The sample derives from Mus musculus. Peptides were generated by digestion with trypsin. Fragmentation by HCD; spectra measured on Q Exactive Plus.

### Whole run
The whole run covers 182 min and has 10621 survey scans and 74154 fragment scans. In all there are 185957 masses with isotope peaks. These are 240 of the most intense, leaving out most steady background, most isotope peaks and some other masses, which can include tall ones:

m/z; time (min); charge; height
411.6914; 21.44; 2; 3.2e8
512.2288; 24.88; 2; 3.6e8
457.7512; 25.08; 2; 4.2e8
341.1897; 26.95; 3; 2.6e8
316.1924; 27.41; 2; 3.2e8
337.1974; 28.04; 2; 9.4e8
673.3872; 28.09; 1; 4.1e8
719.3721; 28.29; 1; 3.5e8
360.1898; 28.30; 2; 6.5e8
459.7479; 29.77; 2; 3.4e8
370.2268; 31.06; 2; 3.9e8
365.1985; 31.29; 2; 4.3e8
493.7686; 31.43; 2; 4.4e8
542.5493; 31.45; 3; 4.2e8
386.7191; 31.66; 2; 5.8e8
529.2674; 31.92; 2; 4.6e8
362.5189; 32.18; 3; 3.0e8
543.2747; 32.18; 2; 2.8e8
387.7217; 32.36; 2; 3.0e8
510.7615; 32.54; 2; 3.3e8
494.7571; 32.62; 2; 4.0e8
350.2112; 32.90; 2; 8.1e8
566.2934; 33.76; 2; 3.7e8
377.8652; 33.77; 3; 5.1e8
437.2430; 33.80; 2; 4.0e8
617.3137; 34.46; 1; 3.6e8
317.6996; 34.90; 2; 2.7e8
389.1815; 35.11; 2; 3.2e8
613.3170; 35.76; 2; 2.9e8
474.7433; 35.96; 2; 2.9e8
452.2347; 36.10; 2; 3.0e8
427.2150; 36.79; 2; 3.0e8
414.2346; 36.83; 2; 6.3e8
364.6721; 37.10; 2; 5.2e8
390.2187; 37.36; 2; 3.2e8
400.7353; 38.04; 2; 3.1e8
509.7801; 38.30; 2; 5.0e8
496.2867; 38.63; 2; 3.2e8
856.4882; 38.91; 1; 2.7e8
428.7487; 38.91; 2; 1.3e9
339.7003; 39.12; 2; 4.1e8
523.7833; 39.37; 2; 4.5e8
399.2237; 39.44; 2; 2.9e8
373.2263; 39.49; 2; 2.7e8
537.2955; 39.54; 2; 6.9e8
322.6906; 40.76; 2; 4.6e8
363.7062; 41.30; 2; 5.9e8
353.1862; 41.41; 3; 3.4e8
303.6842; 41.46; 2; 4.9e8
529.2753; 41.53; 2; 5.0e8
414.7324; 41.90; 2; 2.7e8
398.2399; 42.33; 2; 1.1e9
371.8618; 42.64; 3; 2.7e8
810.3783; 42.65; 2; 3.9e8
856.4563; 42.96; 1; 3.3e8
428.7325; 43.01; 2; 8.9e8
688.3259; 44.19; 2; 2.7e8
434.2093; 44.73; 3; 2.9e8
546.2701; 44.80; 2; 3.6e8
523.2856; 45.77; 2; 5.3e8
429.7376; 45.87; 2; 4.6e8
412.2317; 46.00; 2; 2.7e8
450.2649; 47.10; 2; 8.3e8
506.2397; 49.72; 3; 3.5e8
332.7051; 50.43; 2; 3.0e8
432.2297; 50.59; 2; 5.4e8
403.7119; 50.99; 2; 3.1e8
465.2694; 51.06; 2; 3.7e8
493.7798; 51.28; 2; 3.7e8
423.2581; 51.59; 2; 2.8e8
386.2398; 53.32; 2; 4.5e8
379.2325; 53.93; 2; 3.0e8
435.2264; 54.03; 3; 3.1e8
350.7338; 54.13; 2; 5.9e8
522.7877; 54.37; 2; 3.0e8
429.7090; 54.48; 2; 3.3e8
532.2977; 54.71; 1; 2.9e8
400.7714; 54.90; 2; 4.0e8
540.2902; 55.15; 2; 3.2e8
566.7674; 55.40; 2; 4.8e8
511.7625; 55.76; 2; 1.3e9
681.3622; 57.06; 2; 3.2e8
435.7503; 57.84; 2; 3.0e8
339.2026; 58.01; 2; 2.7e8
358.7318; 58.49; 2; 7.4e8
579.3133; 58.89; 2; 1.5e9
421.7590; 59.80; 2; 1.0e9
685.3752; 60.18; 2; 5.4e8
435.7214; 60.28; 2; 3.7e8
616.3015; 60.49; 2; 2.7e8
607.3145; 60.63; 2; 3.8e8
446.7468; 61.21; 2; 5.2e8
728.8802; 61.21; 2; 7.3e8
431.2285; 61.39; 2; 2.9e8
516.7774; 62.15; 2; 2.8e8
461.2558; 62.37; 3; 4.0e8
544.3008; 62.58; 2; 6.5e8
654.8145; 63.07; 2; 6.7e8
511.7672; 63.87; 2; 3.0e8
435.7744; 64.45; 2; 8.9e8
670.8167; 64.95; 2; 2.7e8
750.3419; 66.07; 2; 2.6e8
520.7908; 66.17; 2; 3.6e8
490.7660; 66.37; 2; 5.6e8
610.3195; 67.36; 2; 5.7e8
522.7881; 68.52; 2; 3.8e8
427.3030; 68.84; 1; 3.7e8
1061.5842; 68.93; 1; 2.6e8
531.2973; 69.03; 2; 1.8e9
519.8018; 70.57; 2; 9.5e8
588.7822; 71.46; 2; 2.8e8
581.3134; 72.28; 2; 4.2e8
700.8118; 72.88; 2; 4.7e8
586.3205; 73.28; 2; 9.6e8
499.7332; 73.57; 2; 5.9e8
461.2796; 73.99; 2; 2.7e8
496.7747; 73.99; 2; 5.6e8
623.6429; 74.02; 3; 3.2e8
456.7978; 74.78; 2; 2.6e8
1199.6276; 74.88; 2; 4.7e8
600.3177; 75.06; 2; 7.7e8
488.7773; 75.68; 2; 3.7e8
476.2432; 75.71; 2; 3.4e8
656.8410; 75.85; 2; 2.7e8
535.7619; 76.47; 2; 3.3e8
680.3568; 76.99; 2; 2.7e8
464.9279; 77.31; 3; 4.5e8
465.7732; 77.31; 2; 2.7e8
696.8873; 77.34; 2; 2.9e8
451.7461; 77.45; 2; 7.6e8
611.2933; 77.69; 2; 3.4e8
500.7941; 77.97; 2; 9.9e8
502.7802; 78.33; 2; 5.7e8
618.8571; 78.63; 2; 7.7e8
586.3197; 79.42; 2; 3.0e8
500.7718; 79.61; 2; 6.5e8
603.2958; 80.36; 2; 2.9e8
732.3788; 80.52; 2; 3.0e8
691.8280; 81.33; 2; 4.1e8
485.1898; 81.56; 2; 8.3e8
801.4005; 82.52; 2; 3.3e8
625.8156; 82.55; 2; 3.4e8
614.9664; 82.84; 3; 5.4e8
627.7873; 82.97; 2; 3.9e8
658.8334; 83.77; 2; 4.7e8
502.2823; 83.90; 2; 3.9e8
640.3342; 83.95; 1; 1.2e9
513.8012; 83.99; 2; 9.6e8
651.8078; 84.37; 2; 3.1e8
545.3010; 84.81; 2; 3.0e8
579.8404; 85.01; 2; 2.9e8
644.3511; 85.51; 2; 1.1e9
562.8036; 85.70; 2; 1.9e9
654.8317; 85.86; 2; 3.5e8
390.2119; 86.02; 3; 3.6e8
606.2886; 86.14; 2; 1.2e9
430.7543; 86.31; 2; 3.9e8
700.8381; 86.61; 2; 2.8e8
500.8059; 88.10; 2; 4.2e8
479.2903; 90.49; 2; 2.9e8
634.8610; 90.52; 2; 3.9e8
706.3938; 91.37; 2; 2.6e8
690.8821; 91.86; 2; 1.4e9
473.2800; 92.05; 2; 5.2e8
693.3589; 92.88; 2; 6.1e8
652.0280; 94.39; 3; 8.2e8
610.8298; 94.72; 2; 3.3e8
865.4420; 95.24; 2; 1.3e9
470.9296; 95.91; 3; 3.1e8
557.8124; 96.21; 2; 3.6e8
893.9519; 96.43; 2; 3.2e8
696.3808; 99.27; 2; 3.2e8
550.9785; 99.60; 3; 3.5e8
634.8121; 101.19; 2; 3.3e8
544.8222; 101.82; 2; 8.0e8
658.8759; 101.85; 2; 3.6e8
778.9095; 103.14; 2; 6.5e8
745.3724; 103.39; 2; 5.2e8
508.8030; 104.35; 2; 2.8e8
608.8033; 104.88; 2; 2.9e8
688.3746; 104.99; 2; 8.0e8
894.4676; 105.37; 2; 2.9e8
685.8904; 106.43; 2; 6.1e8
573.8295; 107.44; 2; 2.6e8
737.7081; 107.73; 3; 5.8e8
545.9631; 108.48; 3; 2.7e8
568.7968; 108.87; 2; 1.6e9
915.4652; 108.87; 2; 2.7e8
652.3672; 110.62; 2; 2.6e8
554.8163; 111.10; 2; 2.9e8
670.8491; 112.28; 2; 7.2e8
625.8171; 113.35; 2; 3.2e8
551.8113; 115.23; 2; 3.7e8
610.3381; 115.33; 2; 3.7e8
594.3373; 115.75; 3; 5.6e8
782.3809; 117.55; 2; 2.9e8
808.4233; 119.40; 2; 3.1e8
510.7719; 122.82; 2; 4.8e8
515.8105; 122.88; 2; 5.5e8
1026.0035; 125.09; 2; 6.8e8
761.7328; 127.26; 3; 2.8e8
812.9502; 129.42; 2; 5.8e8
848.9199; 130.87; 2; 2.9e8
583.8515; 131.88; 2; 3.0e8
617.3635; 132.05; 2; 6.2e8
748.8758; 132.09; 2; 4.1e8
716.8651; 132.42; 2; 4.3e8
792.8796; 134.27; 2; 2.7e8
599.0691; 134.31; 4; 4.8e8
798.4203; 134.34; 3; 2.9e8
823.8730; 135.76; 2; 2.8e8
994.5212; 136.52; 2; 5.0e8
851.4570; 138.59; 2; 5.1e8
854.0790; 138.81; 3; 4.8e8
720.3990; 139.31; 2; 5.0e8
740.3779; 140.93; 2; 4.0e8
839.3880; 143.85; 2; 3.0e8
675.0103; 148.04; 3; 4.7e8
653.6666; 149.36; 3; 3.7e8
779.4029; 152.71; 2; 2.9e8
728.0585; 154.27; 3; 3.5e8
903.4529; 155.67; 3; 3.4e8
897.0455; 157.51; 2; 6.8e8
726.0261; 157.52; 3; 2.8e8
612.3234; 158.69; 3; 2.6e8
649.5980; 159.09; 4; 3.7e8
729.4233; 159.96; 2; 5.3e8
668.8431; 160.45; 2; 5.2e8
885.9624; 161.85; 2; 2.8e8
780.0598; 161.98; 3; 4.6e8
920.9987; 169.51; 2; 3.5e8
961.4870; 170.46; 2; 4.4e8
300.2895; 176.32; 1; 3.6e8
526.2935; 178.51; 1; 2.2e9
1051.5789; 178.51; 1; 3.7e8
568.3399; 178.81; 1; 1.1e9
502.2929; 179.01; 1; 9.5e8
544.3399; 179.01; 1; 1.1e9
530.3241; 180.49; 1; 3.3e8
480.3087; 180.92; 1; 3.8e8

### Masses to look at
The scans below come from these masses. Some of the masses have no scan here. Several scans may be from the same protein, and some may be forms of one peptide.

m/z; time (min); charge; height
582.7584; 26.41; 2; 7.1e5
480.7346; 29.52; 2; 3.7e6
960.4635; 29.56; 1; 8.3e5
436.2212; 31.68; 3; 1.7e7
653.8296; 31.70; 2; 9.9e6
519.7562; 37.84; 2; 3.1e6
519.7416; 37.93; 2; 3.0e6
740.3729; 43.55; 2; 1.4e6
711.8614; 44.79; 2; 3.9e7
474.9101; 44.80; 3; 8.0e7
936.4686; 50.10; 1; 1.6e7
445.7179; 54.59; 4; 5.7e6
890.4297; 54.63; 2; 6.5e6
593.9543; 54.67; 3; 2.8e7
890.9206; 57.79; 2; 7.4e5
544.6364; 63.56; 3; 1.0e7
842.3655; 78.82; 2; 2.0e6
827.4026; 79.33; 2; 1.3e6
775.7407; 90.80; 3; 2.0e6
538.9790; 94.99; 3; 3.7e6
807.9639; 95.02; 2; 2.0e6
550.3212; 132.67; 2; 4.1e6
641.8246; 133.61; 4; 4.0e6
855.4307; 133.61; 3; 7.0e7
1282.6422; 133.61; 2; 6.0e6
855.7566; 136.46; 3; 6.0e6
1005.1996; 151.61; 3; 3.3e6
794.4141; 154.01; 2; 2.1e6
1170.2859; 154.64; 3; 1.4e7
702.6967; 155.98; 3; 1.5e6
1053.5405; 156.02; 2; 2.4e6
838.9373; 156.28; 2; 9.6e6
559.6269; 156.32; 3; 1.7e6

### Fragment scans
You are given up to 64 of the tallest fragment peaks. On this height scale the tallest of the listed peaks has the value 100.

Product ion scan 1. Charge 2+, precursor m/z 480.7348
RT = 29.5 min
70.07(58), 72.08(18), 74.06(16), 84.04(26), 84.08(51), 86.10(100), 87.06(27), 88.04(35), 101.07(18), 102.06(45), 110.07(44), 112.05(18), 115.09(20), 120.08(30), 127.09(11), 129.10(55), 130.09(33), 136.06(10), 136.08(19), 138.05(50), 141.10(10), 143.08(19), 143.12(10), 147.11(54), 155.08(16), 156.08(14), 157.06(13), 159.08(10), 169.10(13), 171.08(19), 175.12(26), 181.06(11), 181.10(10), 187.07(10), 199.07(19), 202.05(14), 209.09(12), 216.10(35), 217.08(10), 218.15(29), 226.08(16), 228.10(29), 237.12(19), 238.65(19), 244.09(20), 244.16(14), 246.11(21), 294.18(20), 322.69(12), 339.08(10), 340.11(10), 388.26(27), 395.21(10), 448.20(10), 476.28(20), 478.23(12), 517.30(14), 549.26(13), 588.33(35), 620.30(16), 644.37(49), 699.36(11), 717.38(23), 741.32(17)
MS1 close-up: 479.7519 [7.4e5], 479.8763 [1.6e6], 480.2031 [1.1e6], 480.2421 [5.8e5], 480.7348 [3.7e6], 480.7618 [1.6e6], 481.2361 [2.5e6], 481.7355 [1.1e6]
First choice: NEEAEGLAK (0.99)
Explained peaks: 86.10 imm L/I, 129.10 y1-H2O, 147.11 y1, 84.08 imm K-NH3, 102.06 imm E, 216.10 a2, 588.33 y6, 130.09 y1-NH3, 218.15 y2, 388.26 y4, 87.06 a1, 84.04 imm E-H2O, 717.38 y7, 244.09 b2, 226.08 b2-H2O, 517.30 y5, 699.36 y7-H2O

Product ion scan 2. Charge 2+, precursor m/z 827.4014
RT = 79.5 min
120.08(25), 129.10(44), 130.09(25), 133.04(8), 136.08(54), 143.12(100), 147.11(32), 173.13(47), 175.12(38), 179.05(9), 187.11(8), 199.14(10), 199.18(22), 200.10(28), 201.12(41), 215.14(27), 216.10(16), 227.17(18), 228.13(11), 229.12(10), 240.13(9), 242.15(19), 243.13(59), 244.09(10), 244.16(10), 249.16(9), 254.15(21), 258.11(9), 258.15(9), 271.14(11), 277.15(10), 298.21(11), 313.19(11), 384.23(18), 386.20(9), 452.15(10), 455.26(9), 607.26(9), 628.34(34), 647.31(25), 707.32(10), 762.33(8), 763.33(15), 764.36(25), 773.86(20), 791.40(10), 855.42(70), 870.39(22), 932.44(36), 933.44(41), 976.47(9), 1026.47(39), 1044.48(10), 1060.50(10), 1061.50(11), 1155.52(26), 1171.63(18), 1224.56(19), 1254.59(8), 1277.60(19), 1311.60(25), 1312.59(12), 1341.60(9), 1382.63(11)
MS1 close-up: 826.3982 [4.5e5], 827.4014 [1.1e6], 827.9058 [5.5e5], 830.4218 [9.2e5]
First choice: (+57.02)-LTNLEGVYNSETEK (0.70)
Explained peaks: 143.12 a1, 136.08 imm Y, 129.10 y1-H2O, 1026.47 y9, 147.11 y1, 1155.52 y10, 130.09 y1-NH3, 870.39 y7, 254.15 b2-H2O, 1277.60 b11, 1382.63 y12, 244.16 a2, 1044.48 b9-NH3, 707.32 y6, 258.15 y2-H2O, 386.20 b3

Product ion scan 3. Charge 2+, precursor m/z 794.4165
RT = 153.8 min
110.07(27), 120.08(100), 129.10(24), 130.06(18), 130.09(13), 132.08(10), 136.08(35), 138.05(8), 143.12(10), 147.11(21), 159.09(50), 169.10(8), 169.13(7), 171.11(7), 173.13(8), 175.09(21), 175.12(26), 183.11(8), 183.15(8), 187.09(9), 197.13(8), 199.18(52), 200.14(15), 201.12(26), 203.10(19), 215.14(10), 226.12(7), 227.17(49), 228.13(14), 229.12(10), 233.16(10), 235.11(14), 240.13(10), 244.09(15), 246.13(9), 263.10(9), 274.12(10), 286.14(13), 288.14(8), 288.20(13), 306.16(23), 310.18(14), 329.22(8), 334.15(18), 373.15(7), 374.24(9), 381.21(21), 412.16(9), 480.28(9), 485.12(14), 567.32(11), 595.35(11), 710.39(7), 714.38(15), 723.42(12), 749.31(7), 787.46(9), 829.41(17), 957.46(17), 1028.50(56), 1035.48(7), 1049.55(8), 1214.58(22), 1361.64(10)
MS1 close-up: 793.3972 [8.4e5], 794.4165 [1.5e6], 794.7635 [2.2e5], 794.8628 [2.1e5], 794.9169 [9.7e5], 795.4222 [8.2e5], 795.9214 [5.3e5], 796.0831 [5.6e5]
First choice: ILFWAQN(+0.98)FSVAYK (0.98)
Explained peaks: 120.08 imm F, 1028.50 y9, 199.18 a2, 159.09 imm W, 227.17 b2, 136.08 imm Y, 129.10 y1-H2O, 306.16 internal FW-CO, 1214.58 y10, 147.11 y1, 381.21 y3, 334.15 internal FW, 957.46 y8, 829.41 y7, 244.09 internal QN(+0.98), 714.38 y6, 310.18 y2, 235.11 internal FS, 130.09 y1-NH3, 1361.64 y11, 143.12 internal VA-CO, 374.24 b3, 263.10 internal N(+0.98)F, 480.28 y4, 171.11 internal VA

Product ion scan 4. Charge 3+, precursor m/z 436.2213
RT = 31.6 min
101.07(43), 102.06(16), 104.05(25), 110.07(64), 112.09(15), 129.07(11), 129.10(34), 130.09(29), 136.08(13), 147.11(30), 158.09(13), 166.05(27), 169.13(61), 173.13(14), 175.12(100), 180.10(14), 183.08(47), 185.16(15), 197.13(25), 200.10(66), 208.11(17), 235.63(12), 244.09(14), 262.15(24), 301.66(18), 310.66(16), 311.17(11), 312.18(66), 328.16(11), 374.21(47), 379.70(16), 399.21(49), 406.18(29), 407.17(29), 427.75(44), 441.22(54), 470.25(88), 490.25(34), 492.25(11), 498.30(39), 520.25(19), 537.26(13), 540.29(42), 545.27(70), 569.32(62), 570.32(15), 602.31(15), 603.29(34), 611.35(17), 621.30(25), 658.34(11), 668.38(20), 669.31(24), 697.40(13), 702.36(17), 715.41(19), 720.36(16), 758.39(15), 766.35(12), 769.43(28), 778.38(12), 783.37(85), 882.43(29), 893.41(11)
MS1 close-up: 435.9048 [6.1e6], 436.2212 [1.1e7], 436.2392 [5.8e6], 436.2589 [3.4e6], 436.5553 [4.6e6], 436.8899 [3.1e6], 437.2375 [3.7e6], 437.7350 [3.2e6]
First choice: AQQPVNEVEHR (0.99)
Explained peaks: 175.12 y1, 783.37 y6, 545.27 y9-H2O++, 200.10 b2, 312.18 y2, 110.07 imm H, 441.22 y3, 183.08 b2-NH3, 101.07 imm Q, 540.29 y4, 490.25 y8++, 882.43 y7, 621.30 b6-NH3, 102.06 imm E, 112.09 imm R-NH3, 158.09 y1-NH3, 766.35 y6-NH3, 328.16 b3

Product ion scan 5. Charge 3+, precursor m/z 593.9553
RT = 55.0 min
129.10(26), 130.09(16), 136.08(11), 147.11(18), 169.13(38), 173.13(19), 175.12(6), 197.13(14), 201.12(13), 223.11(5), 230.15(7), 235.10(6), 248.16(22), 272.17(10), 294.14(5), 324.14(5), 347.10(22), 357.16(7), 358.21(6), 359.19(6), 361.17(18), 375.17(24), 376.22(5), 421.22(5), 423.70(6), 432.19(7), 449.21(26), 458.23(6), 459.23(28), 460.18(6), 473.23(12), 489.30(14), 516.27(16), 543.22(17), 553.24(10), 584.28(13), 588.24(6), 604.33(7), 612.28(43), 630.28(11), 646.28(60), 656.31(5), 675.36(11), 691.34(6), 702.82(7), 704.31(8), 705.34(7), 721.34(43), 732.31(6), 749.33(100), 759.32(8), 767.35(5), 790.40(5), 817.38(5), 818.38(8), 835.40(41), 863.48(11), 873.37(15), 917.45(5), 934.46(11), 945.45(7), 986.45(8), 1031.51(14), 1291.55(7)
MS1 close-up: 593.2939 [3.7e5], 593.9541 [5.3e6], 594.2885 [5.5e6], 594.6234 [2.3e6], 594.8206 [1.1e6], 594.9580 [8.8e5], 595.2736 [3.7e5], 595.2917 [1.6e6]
First choice: RYEYHPVC(+57.02)ADLQTK (0.99)
Explained peaks: 749.33 b5, 646.28 b10++, 612.28 b4, 721.34 a5, 835.40 y7, 169.13 internal PV-CO, 449.21 b3, 129.10 y1-H2O, 375.17 b5++, 248.16 y2, 347.10 internal C(+57.02)AD, 147.11 y1, 543.22 internal PVC(+57.02)AD, 130.09 y1-NH3, 516.27 y9++, 197.13 internal PV, 1031.51 y9, 489.30 y4, 584.28 a4, 473.23 b7++, 934.46 y8, 136.08 imm Y, 675.36 y6, 553.24 b8++, 357.16 internal PVC(+57.02), 230.15 y2-H2O, 432.19 b3-NH3, 604.33 y5, 945.45 b7, 702.82 b11++, 1291.55 b10, 423.70 b6++, 732.31 b5-NH3, 358.21 y3-H2O, 359.19 y3-NH3, 376.22 y3, 421.22 a3, 656.31 internal PVC(+57.02)ADL, 817.38 b13++

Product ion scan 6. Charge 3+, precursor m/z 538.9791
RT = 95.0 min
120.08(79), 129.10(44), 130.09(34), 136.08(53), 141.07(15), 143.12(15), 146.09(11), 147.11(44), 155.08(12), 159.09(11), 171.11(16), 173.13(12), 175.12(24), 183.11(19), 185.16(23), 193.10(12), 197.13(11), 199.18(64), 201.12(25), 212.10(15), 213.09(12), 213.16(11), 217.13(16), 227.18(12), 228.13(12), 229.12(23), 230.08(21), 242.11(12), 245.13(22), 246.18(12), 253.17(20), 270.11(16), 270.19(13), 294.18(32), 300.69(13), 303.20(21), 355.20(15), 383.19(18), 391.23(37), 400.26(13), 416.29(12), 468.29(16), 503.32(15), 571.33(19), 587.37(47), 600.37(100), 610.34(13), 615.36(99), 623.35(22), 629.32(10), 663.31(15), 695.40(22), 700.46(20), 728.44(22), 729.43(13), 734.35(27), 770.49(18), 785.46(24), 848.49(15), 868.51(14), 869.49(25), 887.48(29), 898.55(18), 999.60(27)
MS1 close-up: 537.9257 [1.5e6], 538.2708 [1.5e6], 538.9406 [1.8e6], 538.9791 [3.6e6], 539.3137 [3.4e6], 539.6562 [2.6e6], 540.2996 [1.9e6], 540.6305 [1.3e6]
First choice: IRPTFIGTEPSLGVK (0.99)
Explained peaks: 600.37 y6, 615.36 b5, 120.08 imm F, 587.37 a5, 129.10 y1-H2O, 147.11 y1, 130.09 y1-NH3, 887.48 y9, 201.12 internal SL, 869.49 b8-NH3, 175.12 b3-H2O++, 785.46 b7, 728.44 b6, 303.20 y3, 253.17 b2-NH3, 183.11 internal SL-H2O, 468.29 b4, 171.11 internal IG, 503.32 y5, 355.20 internal PSLG, 143.12 internal IG-CO, 868.51 b8-H2O, 300.69 y6++, 270.19 b2, 173.13 internal SL-CO, 246.18 y2, 416.29 y4

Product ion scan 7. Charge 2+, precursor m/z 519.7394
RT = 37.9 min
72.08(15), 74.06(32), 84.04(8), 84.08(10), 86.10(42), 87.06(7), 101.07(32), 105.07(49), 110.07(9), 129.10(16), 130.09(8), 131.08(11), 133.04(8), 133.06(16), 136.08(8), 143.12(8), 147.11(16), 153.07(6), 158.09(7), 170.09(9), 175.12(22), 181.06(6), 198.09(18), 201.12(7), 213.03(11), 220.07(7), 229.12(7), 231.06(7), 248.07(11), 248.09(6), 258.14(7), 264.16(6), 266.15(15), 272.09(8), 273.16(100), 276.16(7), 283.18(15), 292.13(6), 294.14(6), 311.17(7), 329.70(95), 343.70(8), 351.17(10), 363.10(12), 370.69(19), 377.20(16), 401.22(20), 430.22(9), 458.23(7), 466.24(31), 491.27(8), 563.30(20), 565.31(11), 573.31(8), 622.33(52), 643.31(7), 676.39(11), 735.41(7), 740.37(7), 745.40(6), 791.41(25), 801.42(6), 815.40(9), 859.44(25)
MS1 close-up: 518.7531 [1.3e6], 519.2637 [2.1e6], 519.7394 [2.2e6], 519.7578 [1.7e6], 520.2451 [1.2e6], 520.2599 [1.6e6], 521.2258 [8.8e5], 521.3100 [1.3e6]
First choice: SC(+57.02)N(+0.98)ISVTEK (0.99)
Explained peaks: 86.10 imm L/I, 74.06 imm T, 791.41 y7, 563.30 y5, 129.10 y1-H2O, 147.11 y1, 377.20 y3, 72.08 imm V, 363.10 b3, 676.39 y6, 248.07 b2, 84.08 imm K-NH3, 133.04 imm C(cam), 130.09 y1-NH3, 84.04 imm E-H2O, 220.07 a2, 276.16 y2, 258.14 y2-H2O

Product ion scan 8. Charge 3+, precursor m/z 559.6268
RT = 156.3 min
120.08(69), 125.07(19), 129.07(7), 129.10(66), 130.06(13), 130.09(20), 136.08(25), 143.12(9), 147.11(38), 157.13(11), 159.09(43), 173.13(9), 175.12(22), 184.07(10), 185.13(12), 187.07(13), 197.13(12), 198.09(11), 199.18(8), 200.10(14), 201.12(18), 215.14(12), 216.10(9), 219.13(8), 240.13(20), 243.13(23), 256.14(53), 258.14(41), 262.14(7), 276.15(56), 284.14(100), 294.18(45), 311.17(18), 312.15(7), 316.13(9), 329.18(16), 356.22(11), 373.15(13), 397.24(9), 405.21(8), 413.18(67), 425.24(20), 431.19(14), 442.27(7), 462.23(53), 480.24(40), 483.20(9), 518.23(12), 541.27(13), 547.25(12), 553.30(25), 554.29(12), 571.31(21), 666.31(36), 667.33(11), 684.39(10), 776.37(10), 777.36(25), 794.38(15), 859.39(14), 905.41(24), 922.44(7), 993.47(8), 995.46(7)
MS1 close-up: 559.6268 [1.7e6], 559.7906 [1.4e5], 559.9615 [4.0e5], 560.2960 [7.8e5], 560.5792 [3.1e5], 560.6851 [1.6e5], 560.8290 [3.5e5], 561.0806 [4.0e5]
First choice: QSILELAQQWGEFK (0.99)
Explained peaks: 120.08 imm F, 129.10 y1-H2O, 462.23 y4-H2O, 294.18 y2, 159.09 imm W, 480.24 y4, 147.11 y1, 777.36 y6-NH3, 553.30 b5-H2O, 905.41 y7-NH3, 243.13 internal LE, 571.31 b5, 425.24 b4-NH3, 130.09 y1-NH3, 201.12 internal SI, 311.17 b3-H2O, 329.18 b3, 794.38 y6, 200.10 internal AQ, 187.07 internal GE, 373.15 internal WGE, 185.13 internal LA, 215.14 internal LE-CO, 157.13 internal LA-CO, 356.22 internal ILE, 198.09 b2-H2O, 684.39 b6, 776.37 y6-H2O, 173.13 internal SI-CO, 216.10 b2, 405.21 y3-H2O, 922.44 y7, 312.15 b3-NH3

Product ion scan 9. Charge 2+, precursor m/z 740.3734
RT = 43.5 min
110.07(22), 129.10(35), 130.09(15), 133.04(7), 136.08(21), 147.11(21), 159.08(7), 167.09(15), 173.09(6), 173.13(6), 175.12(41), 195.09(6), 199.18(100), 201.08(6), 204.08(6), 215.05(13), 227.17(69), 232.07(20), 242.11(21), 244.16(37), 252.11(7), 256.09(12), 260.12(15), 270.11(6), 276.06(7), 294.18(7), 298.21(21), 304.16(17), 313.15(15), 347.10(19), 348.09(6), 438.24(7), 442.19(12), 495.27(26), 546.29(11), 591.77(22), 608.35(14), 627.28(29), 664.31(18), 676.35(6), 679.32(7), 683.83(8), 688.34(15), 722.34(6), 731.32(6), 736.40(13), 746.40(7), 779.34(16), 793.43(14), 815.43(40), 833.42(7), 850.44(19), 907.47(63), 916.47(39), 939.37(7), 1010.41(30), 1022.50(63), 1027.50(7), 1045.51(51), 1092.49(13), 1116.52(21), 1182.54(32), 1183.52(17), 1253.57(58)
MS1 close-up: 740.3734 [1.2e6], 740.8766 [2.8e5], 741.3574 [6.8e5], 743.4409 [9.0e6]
First choice: IIAC(+57.02)DGGGGALGH(+57.02)PK (0.90)
Explained peaks: 199.18 a2, 227.17 b2, 907.47 y10, 1022.50 y11, 1253.57 y13, 244.16 y2, 129.10 y1-H2O, 1182.54 y12, 627.28 y13++, 495.27 y4, 591.77 y12++, 110.07 imm H, 298.21 b3, 147.11 y1, 232.07 internal AC(+57.02), 850.44 y9, 347.10 internal AC(+57.02)D, 130.09 y1-NH3, 793.43 y8, 608.35 y5, 736.40 y7, 683.83 y14++, 276.06 internal C(+57.02)D, 133.04 imm C(cam), 438.24 y3, 252.11 internal GH(+57.02), 833.42 y9-NH3, 204.08 internal AC(+57.02)-CO

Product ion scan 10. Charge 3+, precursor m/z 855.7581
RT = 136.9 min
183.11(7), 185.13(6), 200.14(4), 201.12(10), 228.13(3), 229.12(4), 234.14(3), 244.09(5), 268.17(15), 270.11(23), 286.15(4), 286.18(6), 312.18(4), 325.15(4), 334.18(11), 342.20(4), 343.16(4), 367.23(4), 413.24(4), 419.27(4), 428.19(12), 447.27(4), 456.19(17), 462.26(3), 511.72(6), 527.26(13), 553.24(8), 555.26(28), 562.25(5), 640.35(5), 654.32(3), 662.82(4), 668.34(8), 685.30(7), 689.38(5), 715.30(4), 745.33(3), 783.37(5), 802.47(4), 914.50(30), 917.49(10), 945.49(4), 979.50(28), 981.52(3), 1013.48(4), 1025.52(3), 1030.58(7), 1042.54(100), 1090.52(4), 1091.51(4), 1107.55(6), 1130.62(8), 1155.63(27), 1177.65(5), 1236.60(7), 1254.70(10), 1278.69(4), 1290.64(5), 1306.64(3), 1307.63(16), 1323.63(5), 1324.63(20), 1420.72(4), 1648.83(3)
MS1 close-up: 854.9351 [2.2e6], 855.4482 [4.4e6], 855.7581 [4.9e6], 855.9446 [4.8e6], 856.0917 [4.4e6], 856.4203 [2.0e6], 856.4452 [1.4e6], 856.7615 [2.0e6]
First choice: EVNENFAIDLIAQ(+0.98)QPVNEVEHR (0.85)
Explained peaks: 979.50 y8, 1307.63 y11, 201.12 a2, 1236.60 y10, 1107.55 y9, 783.37 y6, 1420.72 y12, 229.12 b2, 325.15 b3-H2O, 312.18 y2, 1090.52 y9-NH3, 715.30 b6-H2O, 343.16 b3, 981.52 y17-H2O++, 1648.83 y14, 654.32 y11++

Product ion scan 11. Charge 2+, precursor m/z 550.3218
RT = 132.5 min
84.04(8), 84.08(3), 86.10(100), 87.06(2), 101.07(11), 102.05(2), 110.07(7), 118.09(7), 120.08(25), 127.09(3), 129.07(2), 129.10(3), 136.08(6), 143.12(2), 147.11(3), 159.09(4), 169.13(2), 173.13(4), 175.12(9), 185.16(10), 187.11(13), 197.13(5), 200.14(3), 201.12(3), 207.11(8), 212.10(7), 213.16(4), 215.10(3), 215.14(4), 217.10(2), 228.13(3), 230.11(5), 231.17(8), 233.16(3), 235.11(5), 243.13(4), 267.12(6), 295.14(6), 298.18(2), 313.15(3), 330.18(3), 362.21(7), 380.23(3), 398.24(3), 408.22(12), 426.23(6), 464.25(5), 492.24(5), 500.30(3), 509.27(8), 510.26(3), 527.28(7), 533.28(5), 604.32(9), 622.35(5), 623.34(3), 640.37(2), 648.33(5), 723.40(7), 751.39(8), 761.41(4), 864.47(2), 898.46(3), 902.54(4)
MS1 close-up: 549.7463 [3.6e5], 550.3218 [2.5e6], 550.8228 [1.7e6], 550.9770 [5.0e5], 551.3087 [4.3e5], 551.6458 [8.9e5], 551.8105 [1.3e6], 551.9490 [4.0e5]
First choice: (+57.02)-GPTITLTQIV (0.75)
Explained peaks: 86.10 imm L/I, 408.22 b4-H2O, 101.07 imm Q, 84.04 imm Q-NH3, 509.27 b5-H2O, 231.17 y2, 212.10 b2, 527.28 b5, 118.09 y1, 723.40 b7-H2O, 295.14 b3-H2O, 426.23 b4, 230.11 internal TQ, 622.35 b6-H2O, 197.13 internal TI-H2O, 215.14 internal TI, 213.16 y2-H2O, 398.24 a4, 313.15 b3, 640.37 b6, 87.06 a1

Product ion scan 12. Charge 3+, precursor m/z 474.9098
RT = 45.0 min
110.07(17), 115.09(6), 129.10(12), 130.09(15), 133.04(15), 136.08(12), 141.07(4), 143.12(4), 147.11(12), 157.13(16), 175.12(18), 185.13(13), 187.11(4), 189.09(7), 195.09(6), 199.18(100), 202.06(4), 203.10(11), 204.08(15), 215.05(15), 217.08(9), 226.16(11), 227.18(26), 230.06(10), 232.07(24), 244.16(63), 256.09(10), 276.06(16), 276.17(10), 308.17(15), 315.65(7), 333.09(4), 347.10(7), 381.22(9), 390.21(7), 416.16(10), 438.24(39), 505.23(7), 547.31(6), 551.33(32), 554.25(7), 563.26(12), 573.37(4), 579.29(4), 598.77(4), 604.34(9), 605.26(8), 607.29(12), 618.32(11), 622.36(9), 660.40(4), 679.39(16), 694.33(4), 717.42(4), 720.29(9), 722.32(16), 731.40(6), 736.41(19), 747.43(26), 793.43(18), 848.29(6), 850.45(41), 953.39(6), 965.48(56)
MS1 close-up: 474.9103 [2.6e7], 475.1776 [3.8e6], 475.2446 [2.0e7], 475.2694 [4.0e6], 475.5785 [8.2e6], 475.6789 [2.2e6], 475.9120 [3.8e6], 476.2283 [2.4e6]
Against scan 9, this peptide measures about 57.02 Da lighter. Recurring here: that scan's b2, y1 and y2. Shifted by that mass: that scan's y3 to 381.22, y4 to 438.24, y5 to 551.33, y7 to 679.39, y8 to 736.41.
First choice: IIAC(+57.02)DGGGGALGHPK (0.99)
Explained peaks: 199.18 a2, 244.16 y2, 965.48 y11, 850.45 y10, 438.24 y4, 551.33 y5, 227.18 b2, 232.07 internal AC(+57.02), 736.41 y8, 793.43 y9, 110.07 imm H, 157.13 internal IA-CO, 679.39 y7, 276.06 internal C(+57.02)D, 308.17 internal LGH, 130.09 y1-NH3, 133.04 imm C(cam), 204.08 internal AC(+57.02)-CO, 185.13 internal IA, 129.10 y1-H2O, 147.11 y1, 563.26 y12++, 226.16 y2-H2O, 276.17 y5++, 622.36 y6, 381.22 y3, 554.25 y12-H2O++, 347.10 internal AC(+57.02)D, 195.09 internal GH, 333.09 internal C(+57.02)DG, 598.77 y13++

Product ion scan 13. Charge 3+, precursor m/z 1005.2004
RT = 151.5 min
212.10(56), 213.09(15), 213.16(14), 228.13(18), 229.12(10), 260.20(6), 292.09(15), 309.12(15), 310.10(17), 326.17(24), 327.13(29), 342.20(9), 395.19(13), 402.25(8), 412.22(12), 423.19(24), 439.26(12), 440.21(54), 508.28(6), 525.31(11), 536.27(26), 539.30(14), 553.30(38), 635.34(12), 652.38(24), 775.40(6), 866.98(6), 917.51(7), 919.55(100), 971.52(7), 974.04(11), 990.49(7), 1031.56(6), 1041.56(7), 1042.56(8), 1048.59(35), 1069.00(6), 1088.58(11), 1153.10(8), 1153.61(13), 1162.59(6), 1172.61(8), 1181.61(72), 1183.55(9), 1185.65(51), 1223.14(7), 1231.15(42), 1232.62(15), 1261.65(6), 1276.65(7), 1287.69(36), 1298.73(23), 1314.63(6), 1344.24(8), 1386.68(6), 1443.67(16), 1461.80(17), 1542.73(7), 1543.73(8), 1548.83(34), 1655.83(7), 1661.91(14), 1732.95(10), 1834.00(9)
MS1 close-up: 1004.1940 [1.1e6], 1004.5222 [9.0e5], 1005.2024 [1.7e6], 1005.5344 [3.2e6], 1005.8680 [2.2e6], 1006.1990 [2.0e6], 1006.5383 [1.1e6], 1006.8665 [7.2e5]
First choice: NPDILVGENDLTALSYLHEPAVLHNLR (0.99)
Explained peaks: 919.55 y8, 1181.61 b22++, 212.10 b2, 440.21 b4, 1185.65 y10, 1231.15 y22++, 553.30 b5, 1287.69 y23++, 1048.59 y9, 1548.83 y13, 327.13 b3, 536.27 b5-NH3, 326.17 internal PDI, 423.19 b4-NH3, 1298.73 y11, 228.13 internal NL, 310.10 b3-NH3, 1461.80 y12, 213.09 internal PD, 309.12 b3-H2O, 539.30 y4, 213.16 internal LV, 1661.91 y14, 1153.61 y20++ isotope, 439.26 internal PDIL, 412.22 a4, 635.34 b6-NH3, 1088.58 y19++, 525.31 a5, 974.04 y17++, 229.12 internal DI, 1732.95 y15, 1834.00 y16, 342.20 internal DIL, 1172.61 b22-H2O++, 1344.24 y24++, 402.25 y3, 1153.10 y20++, 917.51 y16++, 1031.56 y18++, 866.98 y15++

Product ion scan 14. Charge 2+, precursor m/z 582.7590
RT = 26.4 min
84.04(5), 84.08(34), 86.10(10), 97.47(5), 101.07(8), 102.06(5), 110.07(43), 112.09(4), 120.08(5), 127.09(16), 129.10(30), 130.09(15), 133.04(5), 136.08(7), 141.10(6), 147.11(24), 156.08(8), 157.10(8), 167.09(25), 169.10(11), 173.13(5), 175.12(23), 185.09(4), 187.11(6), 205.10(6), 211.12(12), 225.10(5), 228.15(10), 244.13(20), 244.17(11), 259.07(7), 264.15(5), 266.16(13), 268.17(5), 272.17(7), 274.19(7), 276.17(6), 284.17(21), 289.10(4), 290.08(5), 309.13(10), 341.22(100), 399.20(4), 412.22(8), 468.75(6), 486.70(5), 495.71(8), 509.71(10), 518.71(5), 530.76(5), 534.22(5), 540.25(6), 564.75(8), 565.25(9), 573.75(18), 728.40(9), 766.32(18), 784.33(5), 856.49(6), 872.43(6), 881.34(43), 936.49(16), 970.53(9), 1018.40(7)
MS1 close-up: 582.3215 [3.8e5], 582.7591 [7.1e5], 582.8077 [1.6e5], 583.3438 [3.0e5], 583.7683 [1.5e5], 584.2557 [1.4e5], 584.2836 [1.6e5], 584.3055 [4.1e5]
First choice: TMDRFDDHK (0.90)
Explained peaks: 110.07 imm H, 881.34 b7, 84.08 imm K-NH3, 129.10 y1-H2O, 147.11 y1, 284.17 y2, 766.32 b6, 573.75 prec-H2O++, 130.09 y1-NH3, 266.16 y2-H2O, 509.71 b8++, 1018.40 b8, 205.10 a2, 120.08 imm F, 399.20 y3, 112.09 imm R-NH3

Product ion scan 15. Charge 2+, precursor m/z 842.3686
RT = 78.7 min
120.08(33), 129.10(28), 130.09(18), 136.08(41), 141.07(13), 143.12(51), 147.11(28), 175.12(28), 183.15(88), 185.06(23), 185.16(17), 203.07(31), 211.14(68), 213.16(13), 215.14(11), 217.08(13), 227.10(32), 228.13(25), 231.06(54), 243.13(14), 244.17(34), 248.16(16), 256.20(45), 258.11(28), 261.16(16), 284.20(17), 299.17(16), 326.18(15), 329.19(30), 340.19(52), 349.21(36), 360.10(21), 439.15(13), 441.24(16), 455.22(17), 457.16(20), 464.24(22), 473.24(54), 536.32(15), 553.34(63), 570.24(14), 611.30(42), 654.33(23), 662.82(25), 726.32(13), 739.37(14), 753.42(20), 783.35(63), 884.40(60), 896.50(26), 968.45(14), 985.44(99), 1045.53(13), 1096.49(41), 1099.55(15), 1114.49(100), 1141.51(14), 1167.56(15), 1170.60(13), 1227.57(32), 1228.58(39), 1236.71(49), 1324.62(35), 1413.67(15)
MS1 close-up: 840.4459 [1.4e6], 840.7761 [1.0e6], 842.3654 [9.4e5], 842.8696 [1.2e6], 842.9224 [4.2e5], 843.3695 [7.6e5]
First choice: DDEPLETTGDFN(+0.98)TTK (0.99)
Explained peaks: 1114.49 y10, 985.44 y9, 183.15 internal PL-CO, 211.14 internal PL, 783.35 y7, 884.40 y8, 231.06 b2, 340.19 internal EPL, 611.30 y5, 1096.49 y10-H2O, 1228.58 y11 isotope, 349.21 y3, 1324.62 y12, 120.08 imm F, 1227.57 y11, 227.10 internal EP, 203.07 a2, 147.11 y1, 129.10 y1-H2O, 662.82 y12++, 464.24 y4, 360.10 b3, 457.16 b4, 130.09 y1-NH3, 248.16 y2, 441.24 internal PLET, 570.24 b5, 243.13 internal LE, 217.08 internal N(+0.98)T, 439.15 b4-H2O, 726.32 y6, 215.14 internal LE-CO

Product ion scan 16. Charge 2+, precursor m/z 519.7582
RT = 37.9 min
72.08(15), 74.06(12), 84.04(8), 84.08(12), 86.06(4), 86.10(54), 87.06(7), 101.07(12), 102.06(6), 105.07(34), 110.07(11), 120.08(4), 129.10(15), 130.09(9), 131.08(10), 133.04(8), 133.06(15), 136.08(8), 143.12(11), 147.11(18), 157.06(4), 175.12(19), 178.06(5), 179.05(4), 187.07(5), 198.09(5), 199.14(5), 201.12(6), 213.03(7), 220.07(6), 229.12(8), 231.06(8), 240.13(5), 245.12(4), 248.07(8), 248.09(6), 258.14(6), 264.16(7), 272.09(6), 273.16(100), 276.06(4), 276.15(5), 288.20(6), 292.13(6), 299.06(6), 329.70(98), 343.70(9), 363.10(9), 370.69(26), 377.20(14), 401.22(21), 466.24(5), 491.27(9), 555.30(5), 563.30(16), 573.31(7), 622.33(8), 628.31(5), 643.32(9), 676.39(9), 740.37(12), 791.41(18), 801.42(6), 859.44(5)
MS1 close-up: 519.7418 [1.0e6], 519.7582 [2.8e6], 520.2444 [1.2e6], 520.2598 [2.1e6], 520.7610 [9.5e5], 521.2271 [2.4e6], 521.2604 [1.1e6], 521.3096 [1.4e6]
Same precursor as scan 7 and at about the same time. The peaks in common include scan 7's b2, b3, y1, y2, y3, y5, y6 and y7.
First choice: SC(+57.02)N(+0.98)ISVTEK (0.80); alternatively SC(+57.02)NISVTEK as its M+1 isotope (0.05)
Explained peaks (best match): 86.10 imm L/I, 791.41 y7, 147.11 y1, 563.30 y5, 129.10 y1-H2O, 72.08 imm V, 377.20 y3, 84.08 imm K-NH3, 74.06 imm T, 130.09 y1-NH3, 363.10 b3, 676.39 y6, 248.07 b2, 133.04 imm C(cam), 84.04 imm E-H2O, 258.14 y2-H2O, 102.06 imm E, 220.07 a2, 276.15 y2

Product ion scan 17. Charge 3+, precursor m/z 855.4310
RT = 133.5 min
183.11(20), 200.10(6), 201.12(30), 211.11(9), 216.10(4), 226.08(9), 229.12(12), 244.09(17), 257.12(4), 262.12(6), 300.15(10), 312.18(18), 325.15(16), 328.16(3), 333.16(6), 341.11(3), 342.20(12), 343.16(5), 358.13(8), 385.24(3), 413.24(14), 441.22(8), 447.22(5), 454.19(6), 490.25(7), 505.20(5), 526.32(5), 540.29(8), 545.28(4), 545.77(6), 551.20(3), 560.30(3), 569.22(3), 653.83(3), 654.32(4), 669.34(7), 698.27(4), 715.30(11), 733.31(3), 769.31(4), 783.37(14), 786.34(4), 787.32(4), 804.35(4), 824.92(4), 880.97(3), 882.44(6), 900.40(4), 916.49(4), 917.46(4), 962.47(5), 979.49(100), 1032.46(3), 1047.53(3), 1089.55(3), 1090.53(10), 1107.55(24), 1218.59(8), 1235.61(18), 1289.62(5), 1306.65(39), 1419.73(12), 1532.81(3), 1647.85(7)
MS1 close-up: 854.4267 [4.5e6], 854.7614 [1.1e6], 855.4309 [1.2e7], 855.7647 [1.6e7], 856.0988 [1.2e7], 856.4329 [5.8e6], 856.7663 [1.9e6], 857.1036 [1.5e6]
Compared with scan 10, the neutral mass is about 0.98 Da lighter. Shared peaks include that scan's b2, b3, y2, y6, y8 and y9. Moved by the same mass, divided by the ion's charge: scan 10's y10 to 1235.61, y11 to 1306.65, y11++ to 653.83, y12 to 1419.73, y14 to 1647.85.
First choice: EVNENFAIDLIAQQPVNEVEHR (0.99)
Explained peaks: 979.49 y8, 1306.65 y11, 201.12 a2, 1107.55 y9, 1235.61 y10, 312.18 y2, 244.09 internal NE, 325.15 b3-H2O, 413.24 internal AIDL, 783.37 y6, 229.12 b2, 342.20 internal IDL, 1419.73 y12, 715.30 b6-H2O, 300.15 internal AID, 1090.53 y9-NH3, 226.08 internal NE-H2O, 211.11 b2-H2O, 441.22 y3, 1218.59 y10-NH3, 358.13 internal NEN, 540.29 y4, 490.25 y8++, 1647.85 y14, 669.34 y5, 333.16 internal NFA, 200.10 internal AQ, 882.44 y7, 545.77 y9-NH3++, 454.19 b4-H2O, 262.12 internal NF, 505.20 internal NENF, 962.47 y8-NH3, 1289.62 y11-NH3, 343.16 b3, 447.22 internal FAID, 916.49 y16++, 787.32 b7-NH3, 545.28 y9-H2O++, 804.35 b7, 216.10 internal NE-CO, 786.34 b7-H2O, 257.12 internal QQ, 900.40 b8-NH3, 328.16 internal AQQ, 1032.46 b9, 733.31 b6, 653.83 y11++, 1089.55 y9-H2O, 1532.81 y13, 569.22 b5-NH3, 880.97 y15++

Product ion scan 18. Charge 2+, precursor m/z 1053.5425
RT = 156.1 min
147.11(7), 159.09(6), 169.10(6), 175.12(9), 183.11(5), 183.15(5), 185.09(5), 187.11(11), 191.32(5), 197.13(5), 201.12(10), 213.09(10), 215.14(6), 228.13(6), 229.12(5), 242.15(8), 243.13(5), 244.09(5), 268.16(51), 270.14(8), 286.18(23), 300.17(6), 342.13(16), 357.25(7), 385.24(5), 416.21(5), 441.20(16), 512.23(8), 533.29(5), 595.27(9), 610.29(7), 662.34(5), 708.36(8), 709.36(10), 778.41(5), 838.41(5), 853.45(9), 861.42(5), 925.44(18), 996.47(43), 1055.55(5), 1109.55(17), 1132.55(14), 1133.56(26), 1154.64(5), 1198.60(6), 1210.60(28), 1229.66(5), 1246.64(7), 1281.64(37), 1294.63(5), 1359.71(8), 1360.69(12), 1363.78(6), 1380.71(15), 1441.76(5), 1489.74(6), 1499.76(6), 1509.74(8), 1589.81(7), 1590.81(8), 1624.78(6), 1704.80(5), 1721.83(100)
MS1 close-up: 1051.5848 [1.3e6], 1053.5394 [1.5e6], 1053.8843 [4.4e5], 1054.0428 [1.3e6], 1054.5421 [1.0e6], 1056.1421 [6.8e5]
First choice: VSVVPDEVATIASEVNSFSR (0.99)
Explained peaks: 1721.83 y16, 268.16 b3-H2O, 996.47 y9, 1281.64 y12, 1210.60 y11, 286.18 b3, 925.44 y8, 1109.55 y10, 441.20 internal VPDE, 342.13 internal PDE, 1380.71 y13, 187.11 b2, 709.36 y6, 201.12 internal EV-CO, 213.09 internal PD, 175.12 y1, 708.36 b7-H2O, 1509.74 y14, 357.25 a4, 1624.78 y15, 215.14 internal TI, 169.10 b2-H2O, 385.24 b4, 229.12 internal EV, 197.13 internal VP, 185.09 internal PD-CO, 861.42 y16++, 1704.80 y16-NH3, 838.41 y7

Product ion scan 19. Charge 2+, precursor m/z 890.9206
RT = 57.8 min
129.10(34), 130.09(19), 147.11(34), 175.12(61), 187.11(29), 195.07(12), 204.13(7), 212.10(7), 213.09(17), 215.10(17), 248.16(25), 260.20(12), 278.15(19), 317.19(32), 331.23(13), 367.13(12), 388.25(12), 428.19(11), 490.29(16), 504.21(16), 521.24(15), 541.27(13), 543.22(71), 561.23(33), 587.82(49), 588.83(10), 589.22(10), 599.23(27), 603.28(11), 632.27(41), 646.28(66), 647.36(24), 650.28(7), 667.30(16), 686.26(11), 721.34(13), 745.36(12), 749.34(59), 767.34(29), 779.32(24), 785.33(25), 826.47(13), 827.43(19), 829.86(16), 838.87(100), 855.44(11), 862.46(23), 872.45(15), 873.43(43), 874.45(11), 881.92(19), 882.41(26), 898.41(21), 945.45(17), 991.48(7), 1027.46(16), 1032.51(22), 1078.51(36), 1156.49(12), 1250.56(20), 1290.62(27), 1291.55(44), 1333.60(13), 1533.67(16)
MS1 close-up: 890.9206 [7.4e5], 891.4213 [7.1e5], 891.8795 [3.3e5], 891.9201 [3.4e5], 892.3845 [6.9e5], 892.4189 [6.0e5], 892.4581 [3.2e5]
Against scan 5, the neutral mass is about 0.98 Da heavier. Shared peaks include scan 5's b5, b7, b10, b10++, y1 and y2. Shifted by that mass: scan 5's y4 to 490.29, y9 to 1032.51.
First choice: RYEYHPVC(+57.02)ADLQ(+0.98)TK (0.65)
Explained peaks: 543.22 internal PVC(+57.02)AD, 646.28 b10++, 749.34 b5, 1291.55 b10, 129.10 y1-H2O, 147.11 y1, 767.34 b12++, 882.41 prec-NH3++, 248.16 y2, 1032.51 y9, 130.09 y1-NH3, 881.92 prec-H2O++, 945.45 b7, 1533.67 b12, 490.29 y4, 721.34 a5

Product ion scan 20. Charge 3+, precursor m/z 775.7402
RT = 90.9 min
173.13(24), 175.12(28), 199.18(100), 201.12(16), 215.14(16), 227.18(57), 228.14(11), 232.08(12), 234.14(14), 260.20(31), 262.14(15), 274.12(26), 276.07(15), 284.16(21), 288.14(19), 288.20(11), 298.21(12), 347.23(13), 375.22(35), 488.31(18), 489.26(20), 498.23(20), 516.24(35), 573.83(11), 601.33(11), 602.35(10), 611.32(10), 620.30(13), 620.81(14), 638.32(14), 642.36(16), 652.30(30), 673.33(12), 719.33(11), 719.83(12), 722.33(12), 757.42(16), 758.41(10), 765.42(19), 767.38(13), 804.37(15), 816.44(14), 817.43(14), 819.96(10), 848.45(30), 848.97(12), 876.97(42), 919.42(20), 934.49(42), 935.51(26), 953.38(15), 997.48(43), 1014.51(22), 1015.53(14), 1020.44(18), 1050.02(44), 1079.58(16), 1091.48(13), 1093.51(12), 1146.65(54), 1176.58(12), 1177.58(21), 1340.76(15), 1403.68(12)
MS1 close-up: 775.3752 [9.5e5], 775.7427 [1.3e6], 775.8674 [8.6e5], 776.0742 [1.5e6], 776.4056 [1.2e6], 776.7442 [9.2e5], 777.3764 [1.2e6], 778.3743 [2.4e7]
Against scan 9, the neutral mass is about 845.47 Da heavier. The peaks in common include scan 9's b2 and b3. Moved by the same mass, divided by the ion's charge: that scan's y12++ to 1014.51 (y19++ here), y13++ to 1050.02 (y20++ here).
First choice: IIAC(+57.02)DGGGGALGHPK(+57.02)VYINLDK (0.70)
Explained peaks: 199.18 a2, 227.18 b2, 1146.65 y9, 1050.02 y20++, 876.97 y17++, 934.49 y18++, 375.22 y3, 1014.51 y19++, 489.26 y4, 765.42 y6, 642.36 y10++, 276.07 internal C(+57.02)D, 262.14 y2, 298.21 b3, 232.08 internal AC(+57.02), 228.14 internal IN, 573.83 y9++, 602.35 y5, 819.96 y15++

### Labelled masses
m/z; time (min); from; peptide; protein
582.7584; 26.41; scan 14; TMDRFDDHK; Atp6ap1
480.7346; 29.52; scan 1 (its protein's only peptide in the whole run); NEEAEGLAK; Rab23 (rests on one peptide)
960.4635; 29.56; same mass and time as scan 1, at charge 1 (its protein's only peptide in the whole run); NEEAEGLAK; Rab23 (rests on one peptide)
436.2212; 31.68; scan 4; AQQPVNEVEHR; Ndufs6
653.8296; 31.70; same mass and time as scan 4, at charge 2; AQQPVNEVEHR; Ndufs6
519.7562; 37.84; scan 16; SC(+57.02)N(+0.98)ISVTEK (uncertain); Emb
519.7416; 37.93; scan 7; SC(+57.02)N(+0.98)ISVTEK; Emb
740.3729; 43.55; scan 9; IIAC(+57.02)DGGGGALGH(+57.02)PK; Ndufs6
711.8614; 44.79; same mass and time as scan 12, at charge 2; IIAC(+57.02)DGGGGALGHPK; Ndufs6
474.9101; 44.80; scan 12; IIAC(+57.02)DGGGGALGHPK; Ndufs6
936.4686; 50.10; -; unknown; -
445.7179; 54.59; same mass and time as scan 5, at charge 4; RYEYHPVC(+57.02)ADLQTK; Chchd3
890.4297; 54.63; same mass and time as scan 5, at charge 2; RYEYHPVC(+57.02)ADLQTK; Chchd3
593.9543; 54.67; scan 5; RYEYHPVC(+57.02)ADLQTK; Chchd3
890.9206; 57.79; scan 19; RYEYHPVC(+57.02)ADLQ(+0.98)TK (uncertain); Chchd3, if the peptide is right
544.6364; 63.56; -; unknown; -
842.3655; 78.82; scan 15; DDEPLETTGDFN(+0.98)TTK; Emb
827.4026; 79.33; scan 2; (+57.02)-LTNLEGVYNSETEK (uncertain); Myo5a, if the peptide is right
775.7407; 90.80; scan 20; IIAC(+57.02)DGGGGALGHPK(+57.02)VYINLDK (uncertain); Ndufs6, if the peptide is right
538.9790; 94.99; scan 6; IRPTFIGTEPSLGVK; Bcat1
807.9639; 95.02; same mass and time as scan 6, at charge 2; IRPTFIGTEPSLGVK; Bcat1
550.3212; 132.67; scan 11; (+57.02)-GPTITLTQIV (uncertain); Atp6ap1, if the peptide is right
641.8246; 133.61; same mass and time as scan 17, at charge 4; EVNENFAIDLIAQQPVNEVEHR; Ndufs6
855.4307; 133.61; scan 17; EVNENFAIDLIAQQPVNEVEHR; Ndufs6
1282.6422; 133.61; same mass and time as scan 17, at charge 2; EVNENFAIDLIAQQPVNEVEHR; Ndufs6
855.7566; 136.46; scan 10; EVNENFAIDLIAQ(+0.98)QPVNEVEHR; Ndufs6
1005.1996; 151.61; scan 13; NPDILVGENDLTALSYLHEPAVLHNLR; Myo5a
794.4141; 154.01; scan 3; ILFWAQN(+0.98)FSVAYK; Atp6ap1
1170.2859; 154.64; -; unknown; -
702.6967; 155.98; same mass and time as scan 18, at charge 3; VSVVPDEVATIASEVNSFSR; Flad1
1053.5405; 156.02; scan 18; VSVVPDEVATIASEVNSFSR; Flad1
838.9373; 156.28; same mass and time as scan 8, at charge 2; QSILELAQQWGEFK; Bcat1
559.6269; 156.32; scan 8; QSILELAQQWGEFK; Bcat1

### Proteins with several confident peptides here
- Scans 3 and 14: 2 peptides of V-type proton ATPase subunit S1 (Atp6ap1, Q9R1Q9). These scans cover residues 261-273 and 445-453 of its 463 residues. Scan 11 may belong here too.
- Scans 4, 9, 10, 12 and 17: 3 peptides of NADH dehydrogenase [ubiquinone] iron-sulfur protein 6, mitochondrial (Ndufs6, P52503). These scans cover residues 54-90 of its 116 residues. Scan 20 may belong here too.
- Scans 6 and 8: 2 peptides of Branched-chain-amino-acid aminotransferase, cytosolic (Bcat1, P24288). These scans cover residues 162-176 and 292-305 of its 386 residues.
- Scans 7, 15 and 16: 2 peptides of Embigin (Emb, P21995). These scans cover residues 60-68 and 107-121 of its 330 residues.